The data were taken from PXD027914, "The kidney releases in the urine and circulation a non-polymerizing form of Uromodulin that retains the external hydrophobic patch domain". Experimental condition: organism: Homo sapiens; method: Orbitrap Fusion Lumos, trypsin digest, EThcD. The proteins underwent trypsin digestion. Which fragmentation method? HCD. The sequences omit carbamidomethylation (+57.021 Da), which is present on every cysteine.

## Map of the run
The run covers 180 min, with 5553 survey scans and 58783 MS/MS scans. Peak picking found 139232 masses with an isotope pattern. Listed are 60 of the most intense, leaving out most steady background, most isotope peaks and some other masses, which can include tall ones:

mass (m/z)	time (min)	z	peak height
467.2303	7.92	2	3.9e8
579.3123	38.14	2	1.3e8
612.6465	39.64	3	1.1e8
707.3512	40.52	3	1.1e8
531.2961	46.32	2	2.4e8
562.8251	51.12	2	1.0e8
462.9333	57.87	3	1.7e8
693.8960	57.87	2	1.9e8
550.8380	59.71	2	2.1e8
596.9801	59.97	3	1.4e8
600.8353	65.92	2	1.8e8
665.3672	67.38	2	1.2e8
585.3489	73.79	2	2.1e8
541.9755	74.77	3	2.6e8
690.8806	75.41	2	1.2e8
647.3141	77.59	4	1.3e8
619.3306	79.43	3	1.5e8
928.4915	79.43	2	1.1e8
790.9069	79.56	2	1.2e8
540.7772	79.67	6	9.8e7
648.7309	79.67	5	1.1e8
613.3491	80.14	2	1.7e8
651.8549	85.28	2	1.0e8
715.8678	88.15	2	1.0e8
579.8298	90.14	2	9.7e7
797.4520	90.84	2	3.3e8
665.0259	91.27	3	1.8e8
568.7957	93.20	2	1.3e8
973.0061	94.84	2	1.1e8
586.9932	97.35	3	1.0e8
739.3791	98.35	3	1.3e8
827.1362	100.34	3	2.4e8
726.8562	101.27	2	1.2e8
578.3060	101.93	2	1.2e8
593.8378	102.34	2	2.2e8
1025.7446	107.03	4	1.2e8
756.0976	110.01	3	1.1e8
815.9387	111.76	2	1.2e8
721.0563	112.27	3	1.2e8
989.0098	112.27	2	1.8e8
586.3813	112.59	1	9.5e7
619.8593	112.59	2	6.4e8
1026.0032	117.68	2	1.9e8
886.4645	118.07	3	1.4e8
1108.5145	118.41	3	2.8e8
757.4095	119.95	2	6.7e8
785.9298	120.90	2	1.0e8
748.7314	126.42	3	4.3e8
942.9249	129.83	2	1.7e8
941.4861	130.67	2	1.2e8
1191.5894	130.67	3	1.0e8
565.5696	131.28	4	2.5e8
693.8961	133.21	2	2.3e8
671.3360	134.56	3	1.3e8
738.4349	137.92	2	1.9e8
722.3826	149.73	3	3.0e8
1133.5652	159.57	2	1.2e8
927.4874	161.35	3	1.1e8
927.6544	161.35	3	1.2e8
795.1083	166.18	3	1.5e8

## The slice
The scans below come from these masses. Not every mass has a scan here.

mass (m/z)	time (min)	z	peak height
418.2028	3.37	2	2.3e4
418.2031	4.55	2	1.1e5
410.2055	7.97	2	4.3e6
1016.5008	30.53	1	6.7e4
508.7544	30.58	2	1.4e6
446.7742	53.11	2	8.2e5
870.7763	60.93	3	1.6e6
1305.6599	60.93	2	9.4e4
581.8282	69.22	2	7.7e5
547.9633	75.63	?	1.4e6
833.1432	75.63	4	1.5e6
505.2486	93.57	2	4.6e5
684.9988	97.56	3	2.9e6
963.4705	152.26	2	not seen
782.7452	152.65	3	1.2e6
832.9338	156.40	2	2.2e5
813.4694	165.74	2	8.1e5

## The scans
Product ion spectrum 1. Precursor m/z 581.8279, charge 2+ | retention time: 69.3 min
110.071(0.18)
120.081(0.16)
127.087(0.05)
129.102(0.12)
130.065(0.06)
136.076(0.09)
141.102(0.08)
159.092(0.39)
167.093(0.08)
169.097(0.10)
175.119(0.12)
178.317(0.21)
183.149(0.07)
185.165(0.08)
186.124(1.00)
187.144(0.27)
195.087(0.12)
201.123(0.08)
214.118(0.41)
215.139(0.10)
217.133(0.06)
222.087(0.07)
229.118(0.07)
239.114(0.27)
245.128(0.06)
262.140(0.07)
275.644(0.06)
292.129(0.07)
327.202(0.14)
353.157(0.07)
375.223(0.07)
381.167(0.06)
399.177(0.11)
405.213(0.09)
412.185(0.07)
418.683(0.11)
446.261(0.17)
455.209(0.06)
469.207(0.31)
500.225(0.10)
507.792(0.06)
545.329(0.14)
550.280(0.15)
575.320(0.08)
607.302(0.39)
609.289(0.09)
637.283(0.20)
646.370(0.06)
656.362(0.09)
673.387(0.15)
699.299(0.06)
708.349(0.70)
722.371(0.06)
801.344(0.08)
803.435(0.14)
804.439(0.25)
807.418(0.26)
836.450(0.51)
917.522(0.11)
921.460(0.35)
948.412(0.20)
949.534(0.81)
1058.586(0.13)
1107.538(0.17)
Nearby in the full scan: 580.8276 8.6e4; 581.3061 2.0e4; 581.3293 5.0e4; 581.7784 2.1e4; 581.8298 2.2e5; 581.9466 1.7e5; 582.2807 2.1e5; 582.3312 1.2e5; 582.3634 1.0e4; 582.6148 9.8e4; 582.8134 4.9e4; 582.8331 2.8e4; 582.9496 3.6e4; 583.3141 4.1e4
Plausible peptides:
1) NVLYQVALDK (99%)
Interpreted peaks:
110.071(0.18) [n/a]
120.081(0.16) [n/a]
127.087(0.05) [n/a]
129.102(0.12) [y1-H2O]
130.065(0.06) [n/a]
136.076(0.09) [imm(Y)]
141.102(0.08) [n/a]
159.092(0.39) [n/a]
167.093(0.08) [n/a]
169.097(0.10) [n/a]
175.119(0.12) [n/a]
178.317(0.21) [n/a]
183.149(0.07) [n/a]
185.165(0.08) [n/a]
186.124(1.00) [a2]
187.144(0.27) [n/a]
195.087(0.12) [n/a]
201.123(0.08) [n/a]
214.118(0.41) [b2]
215.139(0.10) [n/a]
217.133(0.06) [n/a]
222.087(0.07) [n/a]
229.118(0.07) [n/a]
239.114(0.27) [n/a]
245.128(0.06) [n/a]
262.140(0.07) [y2]
275.644(0.06) [n/a]
292.129(0.07) [n/a]
327.202(0.14) [b3]
353.157(0.07) [n/a]
375.223(0.07) [y3]
381.167(0.06) [n/a]
399.177(0.11) [n/a]
405.213(0.09) [int. LYQ]
412.185(0.07) [n/a]
418.683(0.11) [n/a]
446.261(0.17) [y4]
455.209(0.06) [n/a]
469.207(0.31) [n/a]
500.225(0.10) [n/a]
507.792(0.06) [n/a]
545.329(0.14) [y5]
550.280(0.15) [n/a]
575.320(0.08) [n/a]
607.302(0.39) [n/a]
609.289(0.09) [n/a]
637.283(0.20) [n/a]
646.370(0.06) [n/a]
656.362(0.09) [y6-NH3]
673.387(0.15) [y6]
699.299(0.06) [n/a]
708.349(0.70) [n/a]
722.371(0.06) [n/a]
801.344(0.08) [n/a]
803.435(0.14) [n/a]
804.439(0.25) [n/a]
807.418(0.26) [n/a]
836.450(0.51) [y7]
917.522(0.11) [n/a]
921.460(0.35) [n/a]
948.412(0.20) [n/a]
949.534(0.81) [y8]
1058.586(0.13) [n/a]
1107.538(0.17) [n/a]
Probably co-isolated: THNFHWNVTGPMFR, 3+, precursor 581.94. Ions: y1 at 175.119; b2 at 239.114; b3 at 353.157; b4 at 500.225; y4 at 550.280; y5 at 607.302; b5 at 637.283; y6 at 708.349; y7 at 807.418; y8 at 921.460; y9 at 1107.538

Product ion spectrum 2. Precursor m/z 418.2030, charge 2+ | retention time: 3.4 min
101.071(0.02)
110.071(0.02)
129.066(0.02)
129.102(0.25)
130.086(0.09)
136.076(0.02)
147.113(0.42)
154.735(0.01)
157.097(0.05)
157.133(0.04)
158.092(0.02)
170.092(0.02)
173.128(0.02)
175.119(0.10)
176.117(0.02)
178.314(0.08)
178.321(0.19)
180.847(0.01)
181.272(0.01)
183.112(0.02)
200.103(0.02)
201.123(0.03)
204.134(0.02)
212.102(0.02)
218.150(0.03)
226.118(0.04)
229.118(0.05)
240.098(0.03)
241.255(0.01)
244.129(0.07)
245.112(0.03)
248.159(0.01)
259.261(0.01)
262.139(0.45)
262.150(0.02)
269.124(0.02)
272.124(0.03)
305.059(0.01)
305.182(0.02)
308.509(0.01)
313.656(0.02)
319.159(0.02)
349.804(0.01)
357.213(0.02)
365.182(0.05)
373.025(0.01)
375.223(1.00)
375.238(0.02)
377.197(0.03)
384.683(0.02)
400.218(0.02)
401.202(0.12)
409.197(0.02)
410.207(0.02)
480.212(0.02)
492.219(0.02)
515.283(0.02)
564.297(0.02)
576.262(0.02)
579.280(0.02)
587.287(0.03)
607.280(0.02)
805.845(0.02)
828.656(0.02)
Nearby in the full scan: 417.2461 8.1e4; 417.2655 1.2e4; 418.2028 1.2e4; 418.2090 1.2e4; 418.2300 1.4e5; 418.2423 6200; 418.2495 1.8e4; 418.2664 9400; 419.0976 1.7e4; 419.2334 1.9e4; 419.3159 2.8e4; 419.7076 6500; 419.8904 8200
Plausible peptides:
1) QQVDM[Oxidation]AK (99%)
Interpreted peaks:
101.071(0.02) [a1]
110.071(0.02) [n/a]
129.066(0.02) [n/a]
129.102(0.25) [y1-H2O]
130.086(0.09) [y1-NH3]
136.076(0.02) [n/a]
147.113(0.42) [y1]
154.735(0.01) [n/a]
157.097(0.05) [n/a]
157.133(0.04) [n/a]
158.092(0.02) [n/a]
170.092(0.02) [n/a]
173.128(0.02) [n/a]
175.119(0.10) [n/a]
176.117(0.02) [n/a]
178.314(0.08) [n/a]
178.321(0.19) [n/a]
180.847(0.01) [n/a]
181.272(0.01) [n/a]
183.112(0.02) [n/a]
200.103(0.02) [n/a]
201.123(0.03) [y2-NH3]
204.134(0.02) [n/a]
212.102(0.02) [n/a]
218.150(0.03) [y2]
226.118(0.04) [n/a]
229.118(0.05) [n/a]
240.098(0.03) [b2-NH3]
241.255(0.01) [n/a]
244.129(0.07) [n/a]
245.112(0.03) [n/a]
248.159(0.01) [n/a]
259.261(0.01) [n/a]
262.139(0.45) [n/a]
262.150(0.02) [n/a]
269.124(0.02) [n/a]
272.124(0.03) [n/a]
305.059(0.01) [n/a]
305.182(0.02) [n/a]
308.509(0.01) [n/a]
313.656(0.02) [n/a]
319.159(0.02) [n/a]
349.804(0.01) [n/a]
357.213(0.02) [n/a]
365.182(0.05) [y3]
373.025(0.01) [n/a]
375.223(1.00) [n/a]
375.238(0.02) [n/a]
377.197(0.03) [n/a]
384.683(0.02) [n/a]
400.218(0.02) [n/a]
401.202(0.12) [n/a]
409.197(0.02) [prec-H2O(2+)]
410.207(0.02) [n/a]
480.212(0.02) [y4]
492.219(0.02) [n/a]
515.283(0.02) [y5-CH4SO]
564.297(0.02) [n/a]
576.262(0.02) [n/a]
579.280(0.02) [y5]
587.287(0.03) [n/a]
607.280(0.02) [n/a]
805.845(0.02) [n/a]
828.656(0.02) [n/a]

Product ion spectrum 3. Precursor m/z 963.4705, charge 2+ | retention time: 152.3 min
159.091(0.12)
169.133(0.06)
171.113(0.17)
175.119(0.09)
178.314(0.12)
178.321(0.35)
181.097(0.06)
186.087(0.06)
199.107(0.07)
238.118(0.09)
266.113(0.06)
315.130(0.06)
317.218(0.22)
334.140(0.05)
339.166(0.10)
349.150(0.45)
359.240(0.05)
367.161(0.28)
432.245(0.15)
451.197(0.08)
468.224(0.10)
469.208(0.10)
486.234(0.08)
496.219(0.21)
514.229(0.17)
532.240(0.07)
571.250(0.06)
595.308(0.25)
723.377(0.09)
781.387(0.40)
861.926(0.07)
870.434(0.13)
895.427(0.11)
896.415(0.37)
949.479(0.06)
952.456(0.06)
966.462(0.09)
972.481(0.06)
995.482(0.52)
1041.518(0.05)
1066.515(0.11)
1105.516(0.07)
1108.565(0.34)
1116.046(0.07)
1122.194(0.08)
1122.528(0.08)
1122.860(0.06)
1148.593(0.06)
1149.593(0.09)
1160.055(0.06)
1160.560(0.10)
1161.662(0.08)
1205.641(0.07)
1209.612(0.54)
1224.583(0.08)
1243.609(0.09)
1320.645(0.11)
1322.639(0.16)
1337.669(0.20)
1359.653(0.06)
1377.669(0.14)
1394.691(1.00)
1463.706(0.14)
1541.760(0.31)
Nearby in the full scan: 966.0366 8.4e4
Plausible peptides:
1) EGPTFGQTIVDWYDGLK (99%)
Interpreted peaks:
159.091(0.12) [imm(W)]
169.133(0.06) [n/a]
171.113(0.17) [int. GL]
175.119(0.09) [n/a]
178.314(0.12) [n/a]
178.321(0.35) [n/a]
181.097(0.06) [int. PT-H2O]
186.087(0.06) [int. GQ]
199.107(0.07) [int. PT]
238.118(0.09) [n/a]
266.113(0.06) [b3-H2O]
315.130(0.06) [n/a]
317.218(0.22) [y3]
334.140(0.05) [n/a]
339.166(0.10) [n/a]
349.150(0.45) [n/a]
359.240(0.05) [n/a]
367.161(0.28) [b4-H2O]
432.245(0.15) [y4]
451.197(0.08) [n/a]
468.224(0.10) [n/a]
469.208(0.10) [n/a]
486.234(0.08) [n/a]
496.219(0.21) [n/a]
514.229(0.17) [b5-H2O]
532.240(0.07) [b5]
571.250(0.06) [b6-H2O]
595.308(0.25) [y5]
723.377(0.09) [n/a]
781.387(0.40) [y6]
861.926(0.07) [y15-NH3(2+)]
870.434(0.13) [y15(2+)]
895.427(0.11) [n/a]
896.415(0.37) [y7]
949.479(0.06) [n/a]
952.456(0.06) [n/a]
966.462(0.09) [n/a]
972.481(0.06) [n/a]
995.482(0.52) [y8]
1041.518(0.05) [n/a]
1066.515(0.11) [n/a]
1105.516(0.07) [n/a]
1108.565(0.34) [y9]
1116.046(0.07) [n/a]
1122.194(0.08) [n/a]
1122.528(0.08) [n/a]
1122.860(0.06) [n/a]
1148.593(0.06) [n/a]
1149.593(0.09) [n/a]
1160.055(0.06) [n/a]
1160.560(0.10) [n/a]
1161.662(0.08) [n/a]
1205.641(0.07) [n/a]
1209.612(0.54) [y10]
1224.583(0.08) [n/a]
1243.609(0.09) [n/a]
1320.645(0.11) [y11-NH3]
1322.639(0.16) [n/a]
1337.669(0.20) [y11]
1359.653(0.06) [n/a]
1377.669(0.14) [y12-NH3]
1394.691(1.00) [y12]
1463.706(0.14) [n/a]
1541.760(0.31) [y13]

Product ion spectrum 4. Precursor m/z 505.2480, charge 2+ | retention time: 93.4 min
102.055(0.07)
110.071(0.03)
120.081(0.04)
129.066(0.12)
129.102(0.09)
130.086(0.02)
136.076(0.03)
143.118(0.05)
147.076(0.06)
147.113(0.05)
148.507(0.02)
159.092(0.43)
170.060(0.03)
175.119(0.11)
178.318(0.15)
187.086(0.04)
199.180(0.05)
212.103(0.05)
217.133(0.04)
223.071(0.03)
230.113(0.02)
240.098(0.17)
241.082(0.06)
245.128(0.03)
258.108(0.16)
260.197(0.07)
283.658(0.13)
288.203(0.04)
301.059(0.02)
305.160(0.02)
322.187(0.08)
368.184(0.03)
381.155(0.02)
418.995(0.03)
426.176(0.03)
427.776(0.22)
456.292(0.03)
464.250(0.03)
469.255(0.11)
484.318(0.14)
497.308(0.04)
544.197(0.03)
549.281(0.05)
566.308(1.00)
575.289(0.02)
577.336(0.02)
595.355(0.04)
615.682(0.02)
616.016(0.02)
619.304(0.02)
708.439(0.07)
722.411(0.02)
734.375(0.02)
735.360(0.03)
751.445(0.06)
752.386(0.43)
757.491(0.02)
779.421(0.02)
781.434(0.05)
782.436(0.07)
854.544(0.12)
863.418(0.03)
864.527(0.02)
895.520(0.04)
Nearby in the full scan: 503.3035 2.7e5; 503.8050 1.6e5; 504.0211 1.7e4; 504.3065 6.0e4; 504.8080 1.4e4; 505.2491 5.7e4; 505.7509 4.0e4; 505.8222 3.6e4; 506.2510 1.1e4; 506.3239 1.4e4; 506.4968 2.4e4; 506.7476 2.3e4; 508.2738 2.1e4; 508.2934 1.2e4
Plausible peptides:
1) EQWPFFR (99%)
Interpreted peaks:
102.055(0.07) [a1]
110.071(0.03) [n/a]
120.081(0.04) [imm(F)]
129.066(0.12) [n/a]
129.102(0.09) [n/a]
130.086(0.02) [n/a]
136.076(0.03) [n/a]
143.118(0.05) [n/a]
147.076(0.06) [n/a]
147.113(0.05) [n/a]
148.507(0.02) [n/a]
159.092(0.43) [imm(W)]
170.060(0.03) [n/a]
175.119(0.11) [y1]
178.318(0.15) [n/a]
187.086(0.04) [n/a]
199.180(0.05) [n/a]
212.103(0.05) [n/a]
217.133(0.04) [int. PF-CO]
223.071(0.03) [n/a]
230.113(0.02) [a2]
240.098(0.17) [b2-H2O]
241.082(0.06) [b2-NH3]
245.128(0.03) [int. PF]
258.108(0.16) [b2]
260.197(0.07) [n/a]
283.658(0.13) [y4(2+)]
288.203(0.04) [n/a]
301.059(0.02) [n/a]
305.160(0.02) [y2-NH3]
322.187(0.08) [y2]
368.184(0.03) [y5-NH3(2+)]
381.155(0.02) [n/a]
418.995(0.03) [n/a]
426.176(0.03) [b3-H2O]
427.776(0.22) [n/a]
456.292(0.03) [n/a]
464.250(0.03) [n/a]
469.255(0.11) [y3]
484.318(0.14) [n/a]
497.308(0.04) [n/a]
544.197(0.03) [n/a]
549.281(0.05) [y4-NH3]
566.308(1.00) [y4]
575.289(0.02) [n/a]
577.336(0.02) [n/a]
595.355(0.04) [n/a]
615.682(0.02) [n/a]
616.016(0.02) [n/a]
619.304(0.02) [n/a]
708.439(0.07) [n/a]
722.411(0.02) [n/a]
734.375(0.02) [n/a]
735.360(0.03) [y5-NH3]
751.445(0.06) [n/a]
752.386(0.43) [y5]
757.491(0.02) [n/a]
779.421(0.02) [n/a]
781.434(0.05) [n/a]
782.436(0.07) [n/a]
854.544(0.12) [n/a]
863.418(0.03) [y6-NH3]
864.527(0.02) [n/a]
895.520(0.04) [n/a]

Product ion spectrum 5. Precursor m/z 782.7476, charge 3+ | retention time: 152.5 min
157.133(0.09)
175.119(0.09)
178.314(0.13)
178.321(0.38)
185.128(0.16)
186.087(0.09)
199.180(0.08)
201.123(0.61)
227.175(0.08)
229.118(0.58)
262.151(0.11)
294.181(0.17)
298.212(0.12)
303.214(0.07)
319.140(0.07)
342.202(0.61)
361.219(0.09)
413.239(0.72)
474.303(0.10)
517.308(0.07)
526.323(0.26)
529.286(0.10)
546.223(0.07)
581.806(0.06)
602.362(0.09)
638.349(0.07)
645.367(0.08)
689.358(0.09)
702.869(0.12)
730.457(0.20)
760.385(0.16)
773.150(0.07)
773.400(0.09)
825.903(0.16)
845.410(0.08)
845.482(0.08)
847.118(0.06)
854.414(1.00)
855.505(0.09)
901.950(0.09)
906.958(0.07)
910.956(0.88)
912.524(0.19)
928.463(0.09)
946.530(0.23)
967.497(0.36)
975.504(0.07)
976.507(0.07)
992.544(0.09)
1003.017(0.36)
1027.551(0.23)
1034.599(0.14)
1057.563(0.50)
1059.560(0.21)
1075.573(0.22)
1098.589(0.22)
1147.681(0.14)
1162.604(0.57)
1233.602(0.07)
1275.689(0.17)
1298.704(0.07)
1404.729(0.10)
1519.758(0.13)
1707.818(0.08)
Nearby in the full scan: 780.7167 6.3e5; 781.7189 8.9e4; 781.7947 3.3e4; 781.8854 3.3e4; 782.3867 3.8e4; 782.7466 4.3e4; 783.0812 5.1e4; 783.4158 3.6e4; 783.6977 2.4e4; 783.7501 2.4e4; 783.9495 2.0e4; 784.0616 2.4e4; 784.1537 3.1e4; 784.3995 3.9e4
Plausible peptides:
1) DIIAILGMDELSETDKQLVSR (99%)
Interpreted peaks:
157.133(0.09) [int. IA-CO]
175.119(0.09) [y1]
178.314(0.13) [n/a]
178.321(0.38) [n/a]
185.128(0.16) [int. IA]
186.087(0.09) [n/a]
199.180(0.08) [int. II-CO]
201.123(0.61) [a2]
227.175(0.08) [int. II]
229.118(0.58) [b2]
262.151(0.11) [y2]
294.181(0.17) [n/a]
298.212(0.12) [int. IIA]
303.214(0.07) [n/a]
319.140(0.07) [n/a]
342.202(0.61) [b3]
361.219(0.09) [y3]
413.239(0.72) [b4]
474.303(0.10) [y4]
517.308(0.07) [n/a]
526.323(0.26) [b5]
529.286(0.10) [y9-H2O(2+)]
546.223(0.07) [n/a]
581.806(0.06) [y10(2+)]
602.362(0.09) [y5]
638.349(0.07) [y11(2+)]
645.367(0.08) [n/a]
689.358(0.09) [n/a]
702.869(0.12) [y12(2+)]
730.457(0.20) [y6]
760.385(0.16) [y13(2+)]
773.150(0.07) [n/a]
773.400(0.09) [n/a]
825.903(0.16) [y14(2+)]
845.410(0.08) [y15-H2O(2+)]
845.482(0.08) [y7]
847.118(0.06) [n/a]
854.414(1.00) [y15(2+)]
855.505(0.09) [n/a]
901.950(0.09) [y16-H2O(2+)]
906.958(0.07) [n/a]
910.956(0.88) [y16(2+)]
912.524(0.19) [n/a]
928.463(0.09) [n/a]
946.530(0.23) [y8]
967.497(0.36) [y17(2+)]
975.504(0.07) [n/a]
976.507(0.07) [n/a]
992.544(0.09) [n/a]
1003.017(0.36) [y18(2+)]
1027.551(0.23) [n/a]
1034.599(0.14) [n/a]
1057.563(0.50) [y9-H2O]
1059.560(0.21) [y19(2+)]
1075.573(0.22) [y9]
1098.589(0.22) [n/a]
1147.681(0.14) [n/a]
1162.604(0.57) [y10]
1233.602(0.07) [n/a]
1275.689(0.17) [y11]
1298.704(0.07) [n/a]
1404.729(0.10) [y12]
1519.758(0.13) [y13]
1707.818(0.08) [y15]

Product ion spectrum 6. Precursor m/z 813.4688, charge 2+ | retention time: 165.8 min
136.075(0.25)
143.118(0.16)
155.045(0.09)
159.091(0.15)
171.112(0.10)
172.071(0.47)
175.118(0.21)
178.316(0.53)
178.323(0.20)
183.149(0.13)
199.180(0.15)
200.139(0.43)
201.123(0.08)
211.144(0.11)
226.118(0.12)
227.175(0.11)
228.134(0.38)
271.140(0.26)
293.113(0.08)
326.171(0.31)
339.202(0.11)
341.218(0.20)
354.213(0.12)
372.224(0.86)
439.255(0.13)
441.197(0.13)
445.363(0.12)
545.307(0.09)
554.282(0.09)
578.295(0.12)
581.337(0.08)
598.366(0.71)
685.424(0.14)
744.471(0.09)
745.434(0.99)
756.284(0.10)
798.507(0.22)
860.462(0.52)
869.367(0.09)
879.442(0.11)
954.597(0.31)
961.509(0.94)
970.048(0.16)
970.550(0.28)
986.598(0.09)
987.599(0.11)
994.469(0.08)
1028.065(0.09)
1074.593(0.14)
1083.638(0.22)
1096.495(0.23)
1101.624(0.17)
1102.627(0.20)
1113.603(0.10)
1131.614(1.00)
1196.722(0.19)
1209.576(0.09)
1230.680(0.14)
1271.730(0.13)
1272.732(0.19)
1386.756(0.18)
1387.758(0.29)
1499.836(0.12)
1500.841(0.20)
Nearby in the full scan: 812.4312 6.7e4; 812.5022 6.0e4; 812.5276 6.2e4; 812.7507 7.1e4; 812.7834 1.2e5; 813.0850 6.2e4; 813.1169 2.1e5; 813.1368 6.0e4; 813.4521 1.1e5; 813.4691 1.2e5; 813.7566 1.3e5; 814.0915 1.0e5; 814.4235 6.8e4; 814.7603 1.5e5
Plausible peptides:
1) AGIGMLEGVLSLIPGAK (90%)
Interpreted peaks:
136.075(0.25) [n/a]
143.118(0.16) [n/a]
155.045(0.09) [n/a]
159.091(0.15) [n/a]
171.112(0.10) [n/a]
172.071(0.47) [n/a]
175.118(0.21) [n/a]
178.316(0.53) [n/a]
178.323(0.20) [n/a]
183.149(0.13) [n/a]
199.180(0.15) [n/a]
200.139(0.43) [y2-H2O]
201.123(0.08) [y2-NH3]
211.144(0.11) [n/a]
226.118(0.12) [n/a]
227.175(0.11) [n/a]
228.134(0.38) [n/a]
271.140(0.26) [n/a]
293.113(0.08) [n/a]
326.171(0.31) [n/a]
339.202(0.11) [n/a]
341.218(0.20) [n/a]
354.213(0.12) [y4-H2O]
372.224(0.86) [y4]
439.255(0.13) [n/a]
441.197(0.13) [n/a]
445.363(0.12) [n/a]
545.307(0.09) [n/a]
554.282(0.09) [n/a]
578.295(0.12) [n/a]
581.337(0.08) [n/a]
598.366(0.71) [n/a]
685.424(0.14) [y7]
744.471(0.09) [n/a]
745.434(0.99) [n/a]
756.284(0.10) [n/a]
798.507(0.22) [y8]
860.462(0.52) [n/a]
869.367(0.09) [n/a]
879.442(0.11) [n/a]
954.597(0.31) [y10]
961.509(0.94) [n/a]
970.048(0.16) [n/a]
970.550(0.28) [n/a]
986.598(0.09) [n/a]
987.599(0.11) [n/a]
994.469(0.08) [n/a]
1028.065(0.09) [n/a]
1074.593(0.14) [n/a]
1083.638(0.22) [y11]
1096.495(0.23) [n/a]
1101.624(0.17) [n/a]
1102.627(0.20) [n/a]
1113.603(0.10) [n/a]
1131.614(1.00) [n/a]
1196.722(0.19) [y12]
1209.576(0.09) [n/a]
1230.680(0.14) [n/a]
1271.730(0.13) [n/a]
1272.732(0.19) [n/a]
1386.756(0.18) [n/a]
1387.758(0.29) [n/a]
1499.836(0.12) [n/a]
1500.841(0.20) [n/a]

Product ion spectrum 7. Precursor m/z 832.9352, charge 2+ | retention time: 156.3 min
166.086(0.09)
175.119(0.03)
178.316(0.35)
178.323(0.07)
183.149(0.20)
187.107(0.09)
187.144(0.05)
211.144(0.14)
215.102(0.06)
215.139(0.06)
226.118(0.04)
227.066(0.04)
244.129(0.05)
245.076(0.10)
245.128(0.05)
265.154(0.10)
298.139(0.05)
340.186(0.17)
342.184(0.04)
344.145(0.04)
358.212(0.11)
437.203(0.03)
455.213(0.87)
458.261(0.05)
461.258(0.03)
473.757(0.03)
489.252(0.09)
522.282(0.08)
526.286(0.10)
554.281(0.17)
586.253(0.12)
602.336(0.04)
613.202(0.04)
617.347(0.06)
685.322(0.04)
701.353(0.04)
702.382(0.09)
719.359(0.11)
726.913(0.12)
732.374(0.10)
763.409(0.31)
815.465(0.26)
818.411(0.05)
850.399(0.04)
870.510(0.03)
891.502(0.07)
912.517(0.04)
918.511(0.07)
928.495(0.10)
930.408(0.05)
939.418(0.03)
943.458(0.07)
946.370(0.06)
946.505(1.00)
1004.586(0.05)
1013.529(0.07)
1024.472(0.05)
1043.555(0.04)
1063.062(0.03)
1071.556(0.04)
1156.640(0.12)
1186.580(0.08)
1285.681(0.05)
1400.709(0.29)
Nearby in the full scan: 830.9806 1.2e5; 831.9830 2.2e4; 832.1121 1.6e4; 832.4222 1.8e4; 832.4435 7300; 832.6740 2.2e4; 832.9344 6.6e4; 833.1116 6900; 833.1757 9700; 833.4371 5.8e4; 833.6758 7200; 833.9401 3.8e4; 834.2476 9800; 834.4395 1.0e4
Plausible peptides:
1) LTDKPFLMPIEDVF (99%)
Interpreted peaks:
166.086(0.09) [y1]
175.119(0.03) [n/a]
178.316(0.35) [n/a]
178.323(0.07) [n/a]
183.149(0.20) [n/a]
187.107(0.09) [n/a]
187.144(0.05) [a2]
211.144(0.14) [n/a]
215.102(0.06) [n/a]
215.139(0.06) [b2]
226.118(0.04) [n/a]
227.066(0.04) [n/a]
244.129(0.05) [n/a]
245.076(0.10) [n/a]
245.128(0.05) [n/a]
265.154(0.10) [y2]
298.139(0.05) [n/a]
340.186(0.17) [int. PIE]
342.184(0.04) [int. LMP]
344.145(0.04) [int. EDV]
358.212(0.11) [int. PFL]
437.203(0.03) [n/a]
455.213(0.87) [int. PIED]
458.261(0.05) [b4]
461.258(0.03) [n/a]
473.757(0.03) [b8(2+)]
489.252(0.09) [int. PFLM]
522.282(0.08) [b9(2+)]
526.286(0.10) [n/a]
554.281(0.17) [int. PIEDV]
586.253(0.12) [n/a]
602.336(0.04) [n/a]
613.202(0.04) [n/a]
617.347(0.06) [n/a]
685.322(0.04) [n/a]
701.353(0.04) [y6-H2O]
702.382(0.09) [b6]
719.359(0.11) [y6]
726.913(0.12) [n/a]
732.374(0.10) [n/a]
763.409(0.31) [n/a]
815.465(0.26) [b7]
818.411(0.05) [n/a]
850.399(0.04) [y7]
870.510(0.03) [n/a]
891.502(0.07) [n/a]
912.517(0.04) [n/a]
918.511(0.07) [a8]
928.495(0.10) [b8-H2O]
930.408(0.05) [n/a]
939.418(0.03) [n/a]
943.458(0.07) [n/a]
946.370(0.06) [n/a]
946.505(1.00) [b8]
1004.586(0.05) [n/a]
1013.529(0.07) [n/a]
1024.472(0.05) [n/a]
1043.555(0.04) [b9]
1063.062(0.03) [n/a]
1071.556(0.04) [n/a]
1156.640(0.12) [b10]
1186.580(0.08) [n/a]
1285.681(0.05) [b11]
1400.709(0.29) [b12]

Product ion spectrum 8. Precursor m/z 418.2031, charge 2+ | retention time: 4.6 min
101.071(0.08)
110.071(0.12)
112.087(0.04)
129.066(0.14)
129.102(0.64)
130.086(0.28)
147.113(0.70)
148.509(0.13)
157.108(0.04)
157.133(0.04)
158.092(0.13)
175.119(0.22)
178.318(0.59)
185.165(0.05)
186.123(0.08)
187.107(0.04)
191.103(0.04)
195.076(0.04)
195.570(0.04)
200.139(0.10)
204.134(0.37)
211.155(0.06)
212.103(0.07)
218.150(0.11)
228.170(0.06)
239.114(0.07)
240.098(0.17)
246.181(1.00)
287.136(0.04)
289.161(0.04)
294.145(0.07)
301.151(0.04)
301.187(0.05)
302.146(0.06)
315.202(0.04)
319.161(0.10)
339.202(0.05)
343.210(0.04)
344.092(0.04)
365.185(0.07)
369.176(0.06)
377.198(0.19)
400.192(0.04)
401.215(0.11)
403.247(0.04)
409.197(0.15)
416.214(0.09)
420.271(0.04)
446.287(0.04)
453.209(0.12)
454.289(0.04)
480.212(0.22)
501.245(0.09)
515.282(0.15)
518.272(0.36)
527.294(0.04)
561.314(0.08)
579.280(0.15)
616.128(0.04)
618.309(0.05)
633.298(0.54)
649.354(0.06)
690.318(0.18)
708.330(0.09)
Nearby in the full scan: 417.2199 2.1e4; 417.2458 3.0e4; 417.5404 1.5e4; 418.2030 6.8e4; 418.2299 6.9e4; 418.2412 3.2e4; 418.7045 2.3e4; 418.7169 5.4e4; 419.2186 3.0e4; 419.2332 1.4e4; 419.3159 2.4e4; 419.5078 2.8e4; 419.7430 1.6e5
The same precursor as scan 2. Shared peaks include that scan's y1, y2, y3, y4 and y5.
Plausible peptides:
1) QQVDM[Oxidation]AK (99%)
Interpreted peaks:
101.071(0.08) [a1]
110.071(0.12) [n/a]
112.087(0.04) [n/a]
129.066(0.14) [n/a]
129.102(0.64) [y1-H2O]
130.086(0.28) [y1-NH3]
147.113(0.70) [y1]
148.509(0.13) [n/a]
157.108(0.04) [n/a]
157.133(0.04) [n/a]
158.092(0.13) [n/a]
175.119(0.22) [n/a]
178.318(0.59) [n/a]
185.165(0.05) [n/a]
186.123(0.08) [n/a]
187.107(0.04) [n/a]
191.103(0.04) [n/a]
195.076(0.04) [n/a]
195.570(0.04) [n/a]
200.139(0.10) [y2-H2O]
204.134(0.37) [n/a]
211.155(0.06) [n/a]
212.103(0.07) [n/a]
218.150(0.11) [y2]
228.170(0.06) [n/a]
239.114(0.07) [b2-H2O]
240.098(0.17) [b2-NH3]
246.181(1.00) [n/a]
287.136(0.04) [n/a]
289.161(0.04) [n/a]
294.145(0.07) [n/a]
301.151(0.04) [n/a]
301.187(0.05) [y3-CH4SO]
302.146(0.06) [n/a]
315.202(0.04) [n/a]
319.161(0.10) [n/a]
339.202(0.05) [n/a]
343.210(0.04) [n/a]
344.092(0.04) [n/a]
365.185(0.07) [y3]
369.176(0.06) [n/a]
377.198(0.19) [n/a]
400.192(0.04) [n/a]
401.215(0.11) [n/a]
403.247(0.04) [n/a]
409.197(0.15) [prec-H2O(2+)]
416.214(0.09) [y4-CH4SO]
420.271(0.04) [n/a]
446.287(0.04) [n/a]
453.209(0.12) [b4-H2O]
454.289(0.04) [n/a]
480.212(0.22) [y4]
501.245(0.09) [n/a]
515.282(0.15) [y5-CH4SO]
518.272(0.36) [n/a]
527.294(0.04) [n/a]
561.314(0.08) [n/a]
579.280(0.15) [y5]
616.128(0.04) [n/a]
618.309(0.05) [n/a]
633.298(0.54) [n/a]
649.354(0.06) [n/a]
690.318(0.18) [y6-NH3]
708.330(0.09) [n/a]

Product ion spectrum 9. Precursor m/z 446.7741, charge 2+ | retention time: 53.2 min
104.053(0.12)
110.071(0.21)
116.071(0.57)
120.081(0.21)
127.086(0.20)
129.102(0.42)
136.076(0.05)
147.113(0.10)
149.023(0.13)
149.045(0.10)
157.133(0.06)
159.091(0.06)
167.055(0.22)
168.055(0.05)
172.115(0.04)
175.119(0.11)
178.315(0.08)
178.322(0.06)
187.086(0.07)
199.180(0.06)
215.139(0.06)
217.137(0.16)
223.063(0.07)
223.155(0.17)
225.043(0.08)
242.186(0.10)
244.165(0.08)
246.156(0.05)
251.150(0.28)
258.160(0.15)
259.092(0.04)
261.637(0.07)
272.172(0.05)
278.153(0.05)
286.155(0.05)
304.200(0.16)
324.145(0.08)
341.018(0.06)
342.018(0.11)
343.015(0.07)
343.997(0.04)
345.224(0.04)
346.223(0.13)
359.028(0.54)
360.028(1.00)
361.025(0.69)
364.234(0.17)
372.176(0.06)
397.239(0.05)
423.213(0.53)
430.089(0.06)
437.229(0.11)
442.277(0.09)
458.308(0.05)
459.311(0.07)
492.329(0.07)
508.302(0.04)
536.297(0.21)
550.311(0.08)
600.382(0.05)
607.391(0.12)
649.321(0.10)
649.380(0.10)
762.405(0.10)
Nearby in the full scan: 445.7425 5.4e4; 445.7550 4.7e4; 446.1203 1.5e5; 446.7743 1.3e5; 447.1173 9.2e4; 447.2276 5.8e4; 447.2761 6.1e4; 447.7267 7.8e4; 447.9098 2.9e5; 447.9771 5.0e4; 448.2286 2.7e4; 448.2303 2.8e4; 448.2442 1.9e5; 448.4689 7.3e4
Plausible peptides:
1) VWHIIKP (95%)
Interpreted peaks:
104.053(0.12) [n/a]
110.071(0.21) [imm(H)]
116.071(0.57) [y1]
120.081(0.21) [n/a]
127.086(0.20) [n/a]
129.102(0.42) [n/a]
136.076(0.05) [n/a]
147.113(0.10) [n/a]
149.023(0.13) [n/a]
149.045(0.10) [n/a]
157.133(0.06) [n/a]
159.091(0.06) [imm(W)]
167.055(0.22) [n/a]
168.055(0.05) [n/a]
172.115(0.04) [n/a]
175.119(0.11) [n/a]
178.315(0.08) [n/a]
178.322(0.06) [n/a]
187.086(0.07) [n/a]
199.180(0.06) [n/a]
215.139(0.06) [n/a]
217.137(0.16) [n/a]
223.063(0.07) [n/a]
223.155(0.17) [n/a]
225.043(0.08) [n/a]
242.186(0.10) [n/a]
244.165(0.08) [y2]
246.156(0.05) [n/a]
251.150(0.28) [n/a]
258.160(0.15) [a2]
259.092(0.04) [n/a]
261.637(0.07) [n/a]
272.172(0.05) [n/a]
278.153(0.05) [n/a]
286.155(0.05) [b2]
304.200(0.16) [y5(2+)]
324.145(0.08) [n/a]
341.018(0.06) [n/a]
342.018(0.11) [n/a]
343.015(0.07) [n/a]
343.997(0.04) [n/a]
345.224(0.04) [n/a]
346.223(0.13) [n/a]
359.028(0.54) [n/a]
360.028(1.00) [n/a]
361.025(0.69) [n/a]
364.234(0.17) [int. HII]
372.176(0.06) [n/a]
397.239(0.05) [y6(2+)]
423.213(0.53) [b3]
430.089(0.06) [n/a]
437.229(0.11) [int. WHI]
442.277(0.09) [n/a]
458.308(0.05) [n/a]
459.311(0.07) [n/a]
492.329(0.07) [int. HIIK]
508.302(0.04) [a4]
536.297(0.21) [b4]
550.311(0.08) [int. WHII]
600.382(0.05) [n/a]
607.391(0.12) [y5]
649.321(0.10) [n/a]
649.380(0.10) [b5]
762.405(0.10) [n/a]

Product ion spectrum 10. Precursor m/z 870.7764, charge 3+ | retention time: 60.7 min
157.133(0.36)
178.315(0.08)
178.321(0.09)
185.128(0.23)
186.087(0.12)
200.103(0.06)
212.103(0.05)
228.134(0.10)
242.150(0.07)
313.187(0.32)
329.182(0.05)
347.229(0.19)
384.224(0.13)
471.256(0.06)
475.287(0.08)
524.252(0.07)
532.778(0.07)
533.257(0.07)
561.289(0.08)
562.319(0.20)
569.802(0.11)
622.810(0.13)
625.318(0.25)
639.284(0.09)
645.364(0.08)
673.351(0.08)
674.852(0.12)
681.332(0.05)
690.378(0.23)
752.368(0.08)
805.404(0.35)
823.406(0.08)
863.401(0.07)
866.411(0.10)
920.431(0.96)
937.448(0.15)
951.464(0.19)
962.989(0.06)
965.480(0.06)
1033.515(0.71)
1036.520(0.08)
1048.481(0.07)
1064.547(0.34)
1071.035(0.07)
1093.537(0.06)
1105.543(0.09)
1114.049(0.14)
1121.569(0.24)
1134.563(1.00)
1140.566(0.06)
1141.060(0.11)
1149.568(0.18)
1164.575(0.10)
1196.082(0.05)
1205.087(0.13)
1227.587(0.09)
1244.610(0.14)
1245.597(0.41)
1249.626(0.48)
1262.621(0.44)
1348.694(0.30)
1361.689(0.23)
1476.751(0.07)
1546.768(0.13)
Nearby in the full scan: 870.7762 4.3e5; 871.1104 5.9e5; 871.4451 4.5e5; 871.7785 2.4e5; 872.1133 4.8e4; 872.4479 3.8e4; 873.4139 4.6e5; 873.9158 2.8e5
Plausible peptides:
1) ALQASSQHQLGQVQTLDDQSQSLK (99%)
Interpreted peaks:
157.133(0.36) [a2]
178.315(0.08) [n/a]
178.321(0.09) [n/a]
185.128(0.23) [b2]
186.087(0.12) [int. GQ]
200.103(0.06) [int. QA]
212.103(0.05) [n/a]
228.134(0.10) [int. QV]
242.150(0.07) [int. LQ]
313.187(0.32) [b3]
329.182(0.05) [int. VQT]
347.229(0.19) [y3]
384.224(0.13) [b4]
471.256(0.06) [b5]
475.287(0.08) [y4]
524.252(0.07) [n/a]
532.778(0.07) [b10(2+)]
533.257(0.07) [n/a]
561.289(0.08) [b11(2+)]
562.319(0.20) [y5]
569.802(0.11) [n/a]
622.810(0.13) [y11-H2O(2+)]
625.318(0.25) [b12(2+)]
639.284(0.09) [n/a]
645.364(0.08) [n/a]
673.351(0.08) [y6-NH3]
674.852(0.12) [b13(2+)]
681.332(0.05) [n/a]
690.378(0.23) [y6]
752.368(0.08) [n/a]
805.404(0.35) [y7]
823.406(0.08) [b8]
863.401(0.07) [n/a]
866.411(0.10) [n/a]
920.431(0.96) [y8]
937.448(0.15) [n/a]
951.464(0.19) [b9]
962.989(0.06) [y17(2+)]
965.480(0.06) [n/a]
1033.515(0.71) [y9]
1036.520(0.08) [n/a]
1048.481(0.07) [n/a]
1064.547(0.34) [b10]
1071.035(0.07) [n/a]
1093.537(0.06) [n/a]
1105.543(0.09) [y20-NH3(2+)]
1114.049(0.14) [y20(2+)]
1121.569(0.24) [b11]
1134.563(1.00) [y10]
1140.566(0.06) [y21-H2O(2+)]
1141.060(0.11) [y21-NH3(2+)]
1149.568(0.18) [y21(2+)]
1164.575(0.10) [n/a]
1196.082(0.05) [n/a]
1205.087(0.13) [y22-NH3(2+)]
1227.587(0.09) [n/a]
1244.610(0.14) [y11-H2O]
1245.597(0.41) [y11-NH3]
1249.626(0.48) [b12]
1262.621(0.44) [y11]
1348.694(0.30) [b13]
1361.689(0.23) [y12]
1476.751(0.07) [b14]
1546.768(0.13) [y14]

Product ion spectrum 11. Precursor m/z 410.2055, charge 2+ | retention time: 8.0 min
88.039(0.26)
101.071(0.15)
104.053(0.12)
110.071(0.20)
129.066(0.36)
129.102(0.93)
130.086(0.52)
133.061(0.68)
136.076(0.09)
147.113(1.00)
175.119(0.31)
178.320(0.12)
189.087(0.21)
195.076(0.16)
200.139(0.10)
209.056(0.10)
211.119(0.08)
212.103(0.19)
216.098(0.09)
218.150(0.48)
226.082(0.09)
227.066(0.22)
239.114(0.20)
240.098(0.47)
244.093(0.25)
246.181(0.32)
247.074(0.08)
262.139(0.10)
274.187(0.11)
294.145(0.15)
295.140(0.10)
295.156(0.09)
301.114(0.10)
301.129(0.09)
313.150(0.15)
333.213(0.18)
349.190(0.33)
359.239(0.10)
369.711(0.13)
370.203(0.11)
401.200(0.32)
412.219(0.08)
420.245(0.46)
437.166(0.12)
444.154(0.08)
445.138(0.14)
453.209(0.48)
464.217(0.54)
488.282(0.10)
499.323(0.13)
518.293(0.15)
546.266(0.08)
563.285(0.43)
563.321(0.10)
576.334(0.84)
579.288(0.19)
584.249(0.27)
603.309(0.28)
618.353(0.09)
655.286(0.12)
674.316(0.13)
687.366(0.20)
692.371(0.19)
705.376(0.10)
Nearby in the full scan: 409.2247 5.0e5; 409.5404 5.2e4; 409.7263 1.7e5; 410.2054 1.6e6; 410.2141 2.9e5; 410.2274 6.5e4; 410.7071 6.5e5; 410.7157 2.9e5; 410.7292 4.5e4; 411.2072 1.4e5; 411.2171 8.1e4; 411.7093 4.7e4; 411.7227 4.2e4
Against scan 2, the neutral mass is about 16.00 Da lighter. Shared peaks include that scan's y1 and y2. Moved by the same mass: scan 2's y3 to 349.190, y4 to 464.217, y5 to 563.285.
Plausible peptides:
1) QQVDMAK (99%)
Interpreted peaks:
88.039(0.26) [imm(D)]
101.071(0.15) [a1]
104.053(0.12) [imm(M)]
110.071(0.20) [n/a]
129.066(0.36) [n/a]
129.102(0.93) [y1-H2O]
130.086(0.52) [y1-NH3]
133.061(0.68) [n/a]
136.076(0.09) [n/a]
147.113(1.00) [y1]
175.119(0.31) [n/a]
178.320(0.12) [n/a]
189.087(0.21) [n/a]
195.076(0.16) [n/a]
200.139(0.10) [y2-H2O]
209.056(0.10) [n/a]
211.119(0.08) [n/a]
212.103(0.19) [n/a]
216.098(0.09) [n/a]
218.150(0.48) [y2]
226.082(0.09) [n/a]
227.066(0.22) [n/a]
239.114(0.20) [b2-H2O]
240.098(0.47) [b2-NH3]
244.093(0.25) [n/a]
246.181(0.32) [n/a]
247.074(0.08) [n/a]
262.139(0.10) [n/a]
274.187(0.11) [n/a]
294.145(0.15) [n/a]
295.140(0.10) [n/a]
295.156(0.09) [n/a]
301.114(0.10) [n/a]
301.129(0.09) [n/a]
313.150(0.15) [n/a]
333.213(0.18) [n/a]
349.190(0.33) [y3]
359.239(0.10) [n/a]
369.711(0.13) [n/a]
370.203(0.11) [n/a]
401.200(0.32) [prec-H2O(2+)]
412.219(0.08) [n/a]
420.245(0.46) [n/a]
437.166(0.12) [n/a]
444.154(0.08) [n/a]
445.138(0.14) [n/a]
453.209(0.48) [b4-H2O]
464.217(0.54) [y4]
488.282(0.10) [n/a]
499.323(0.13) [n/a]
518.293(0.15) [n/a]
546.266(0.08) [n/a]
563.285(0.43) [y5]
563.321(0.10) [n/a]
576.334(0.84) [n/a]
579.288(0.19) [n/a]
584.249(0.27) [b5-H2O]
603.309(0.28) [n/a]
618.353(0.09) [n/a]
655.286(0.12) [b6-H2O]
674.316(0.13) [y6-NH3]
687.366(0.20) [n/a]
692.371(0.19) [n/a]
705.376(0.10) [n/a]

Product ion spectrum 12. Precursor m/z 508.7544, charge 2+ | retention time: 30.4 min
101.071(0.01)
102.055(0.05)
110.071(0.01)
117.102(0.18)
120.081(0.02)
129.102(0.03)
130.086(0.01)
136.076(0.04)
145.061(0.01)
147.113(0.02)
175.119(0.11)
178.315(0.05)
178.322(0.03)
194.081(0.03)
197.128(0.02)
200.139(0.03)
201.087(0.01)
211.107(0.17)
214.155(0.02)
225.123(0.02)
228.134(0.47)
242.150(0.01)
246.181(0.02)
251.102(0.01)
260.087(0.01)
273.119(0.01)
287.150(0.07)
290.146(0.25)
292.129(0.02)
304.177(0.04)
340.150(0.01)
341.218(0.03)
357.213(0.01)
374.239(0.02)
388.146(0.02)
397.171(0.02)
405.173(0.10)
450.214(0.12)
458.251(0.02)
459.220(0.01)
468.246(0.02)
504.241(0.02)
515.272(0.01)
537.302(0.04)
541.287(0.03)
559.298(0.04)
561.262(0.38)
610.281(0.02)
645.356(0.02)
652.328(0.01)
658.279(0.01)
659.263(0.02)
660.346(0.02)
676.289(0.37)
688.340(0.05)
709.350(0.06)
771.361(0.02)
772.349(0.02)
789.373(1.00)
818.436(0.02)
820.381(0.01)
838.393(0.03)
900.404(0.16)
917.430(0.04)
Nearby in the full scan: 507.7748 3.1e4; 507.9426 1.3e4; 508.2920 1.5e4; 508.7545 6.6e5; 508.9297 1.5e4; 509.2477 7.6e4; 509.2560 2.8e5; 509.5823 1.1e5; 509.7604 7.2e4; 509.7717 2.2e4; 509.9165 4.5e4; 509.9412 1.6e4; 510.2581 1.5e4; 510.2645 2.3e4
Plausible peptides:
1) VQLDGVDDR (99%)
Interpreted peaks:
101.071(0.01) [imm(Q)]
102.055(0.05) [n/a]
110.071(0.01) [n/a]
117.102(0.18) [n/a]
120.081(0.02) [n/a]
129.102(0.03) [n/a]
130.086(0.01) [n/a]
136.076(0.04) [n/a]
145.061(0.01) [n/a]
147.113(0.02) [n/a]
175.119(0.11) [y1]
178.315(0.05) [n/a]
178.322(0.03) [n/a]
194.081(0.03) [n/a]
197.128(0.02) [n/a]
200.139(0.03) [a2]
201.087(0.01) [n/a]
211.107(0.17) [b2-NH3]
214.155(0.02) [int. QL-CO]
225.123(0.02) [n/a]
228.134(0.47) [b2]
242.150(0.01) [int. QL]
246.181(0.02) [n/a]
251.102(0.01) [n/a]
260.087(0.01) [n/a]
273.119(0.01) [y2-NH3]
287.150(0.07) [n/a]
290.146(0.25) [y2]
292.129(0.02) [n/a]
304.177(0.04) [n/a]
340.150(0.01) [n/a]
341.218(0.03) [b3]
357.213(0.01) [n/a]
374.239(0.02) [n/a]
388.146(0.02) [y3-NH3]
397.171(0.02) [n/a]
405.173(0.10) [y3]
450.214(0.12) [y8-H2O(2+)]
458.251(0.02) [n/a]
459.220(0.01) [y8(2+)]
468.246(0.02) [n/a]
504.241(0.02) [y4]
515.272(0.01) [n/a]
537.302(0.04) [n/a]
541.287(0.03) [n/a]
559.298(0.04) [n/a]
561.262(0.38) [y5]
610.281(0.02) [n/a]
645.356(0.02) [n/a]
652.328(0.01) [n/a]
658.279(0.01) [y6-H2O]
659.263(0.02) [y6-NH3]
660.346(0.02) [n/a]
676.289(0.37) [y6]
688.340(0.05) [n/a]
709.350(0.06) [b7-H2O]
771.361(0.02) [y7-H2O]
772.349(0.02) [y7-NH3]
789.373(1.00) [y7]
818.436(0.02) [n/a]
820.381(0.01) [n/a]
838.393(0.03) [n/a]
900.404(0.16) [y8-NH3]
917.430(0.04) [y8]
Probably co-isolated: FRPGTEEGDYQVK, 3+, precursor 509.25. Ions: y1 at 147.113; y2 at 246.181; b2 at 304.177; y3 at 374.239; b4 at 458.251; y4 at 537.302; b5 at 559.298; y5 at 652.328; b6 at 688.340; y7 at 838.393

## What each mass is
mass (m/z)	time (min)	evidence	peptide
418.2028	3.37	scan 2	QQVDM[Oxidation]AK
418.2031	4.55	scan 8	QQVDM[Oxidation]AK
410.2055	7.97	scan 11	QQVDMAK
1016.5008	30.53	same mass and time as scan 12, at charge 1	VQLDGVDDR
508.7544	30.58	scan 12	VQLDGVDDR
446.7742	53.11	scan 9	VWHIIKP
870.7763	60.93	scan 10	ALQASSQHQLGQVQTLDDQSQSLK
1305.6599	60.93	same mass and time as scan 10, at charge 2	ALQASSQHQLGQVQTLDDQSQSLK
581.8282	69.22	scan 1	NVLYQVALDK
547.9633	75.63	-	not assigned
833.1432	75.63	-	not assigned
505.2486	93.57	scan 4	EQWPFFR
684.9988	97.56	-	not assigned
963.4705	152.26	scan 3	EGPTFGQTIVDWYDGLK
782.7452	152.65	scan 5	DIIAILGMDELSETDKQLVSR
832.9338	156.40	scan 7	LTDKPFLMPIEDVF
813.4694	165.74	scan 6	AGIGMLEGVLSLIPGAK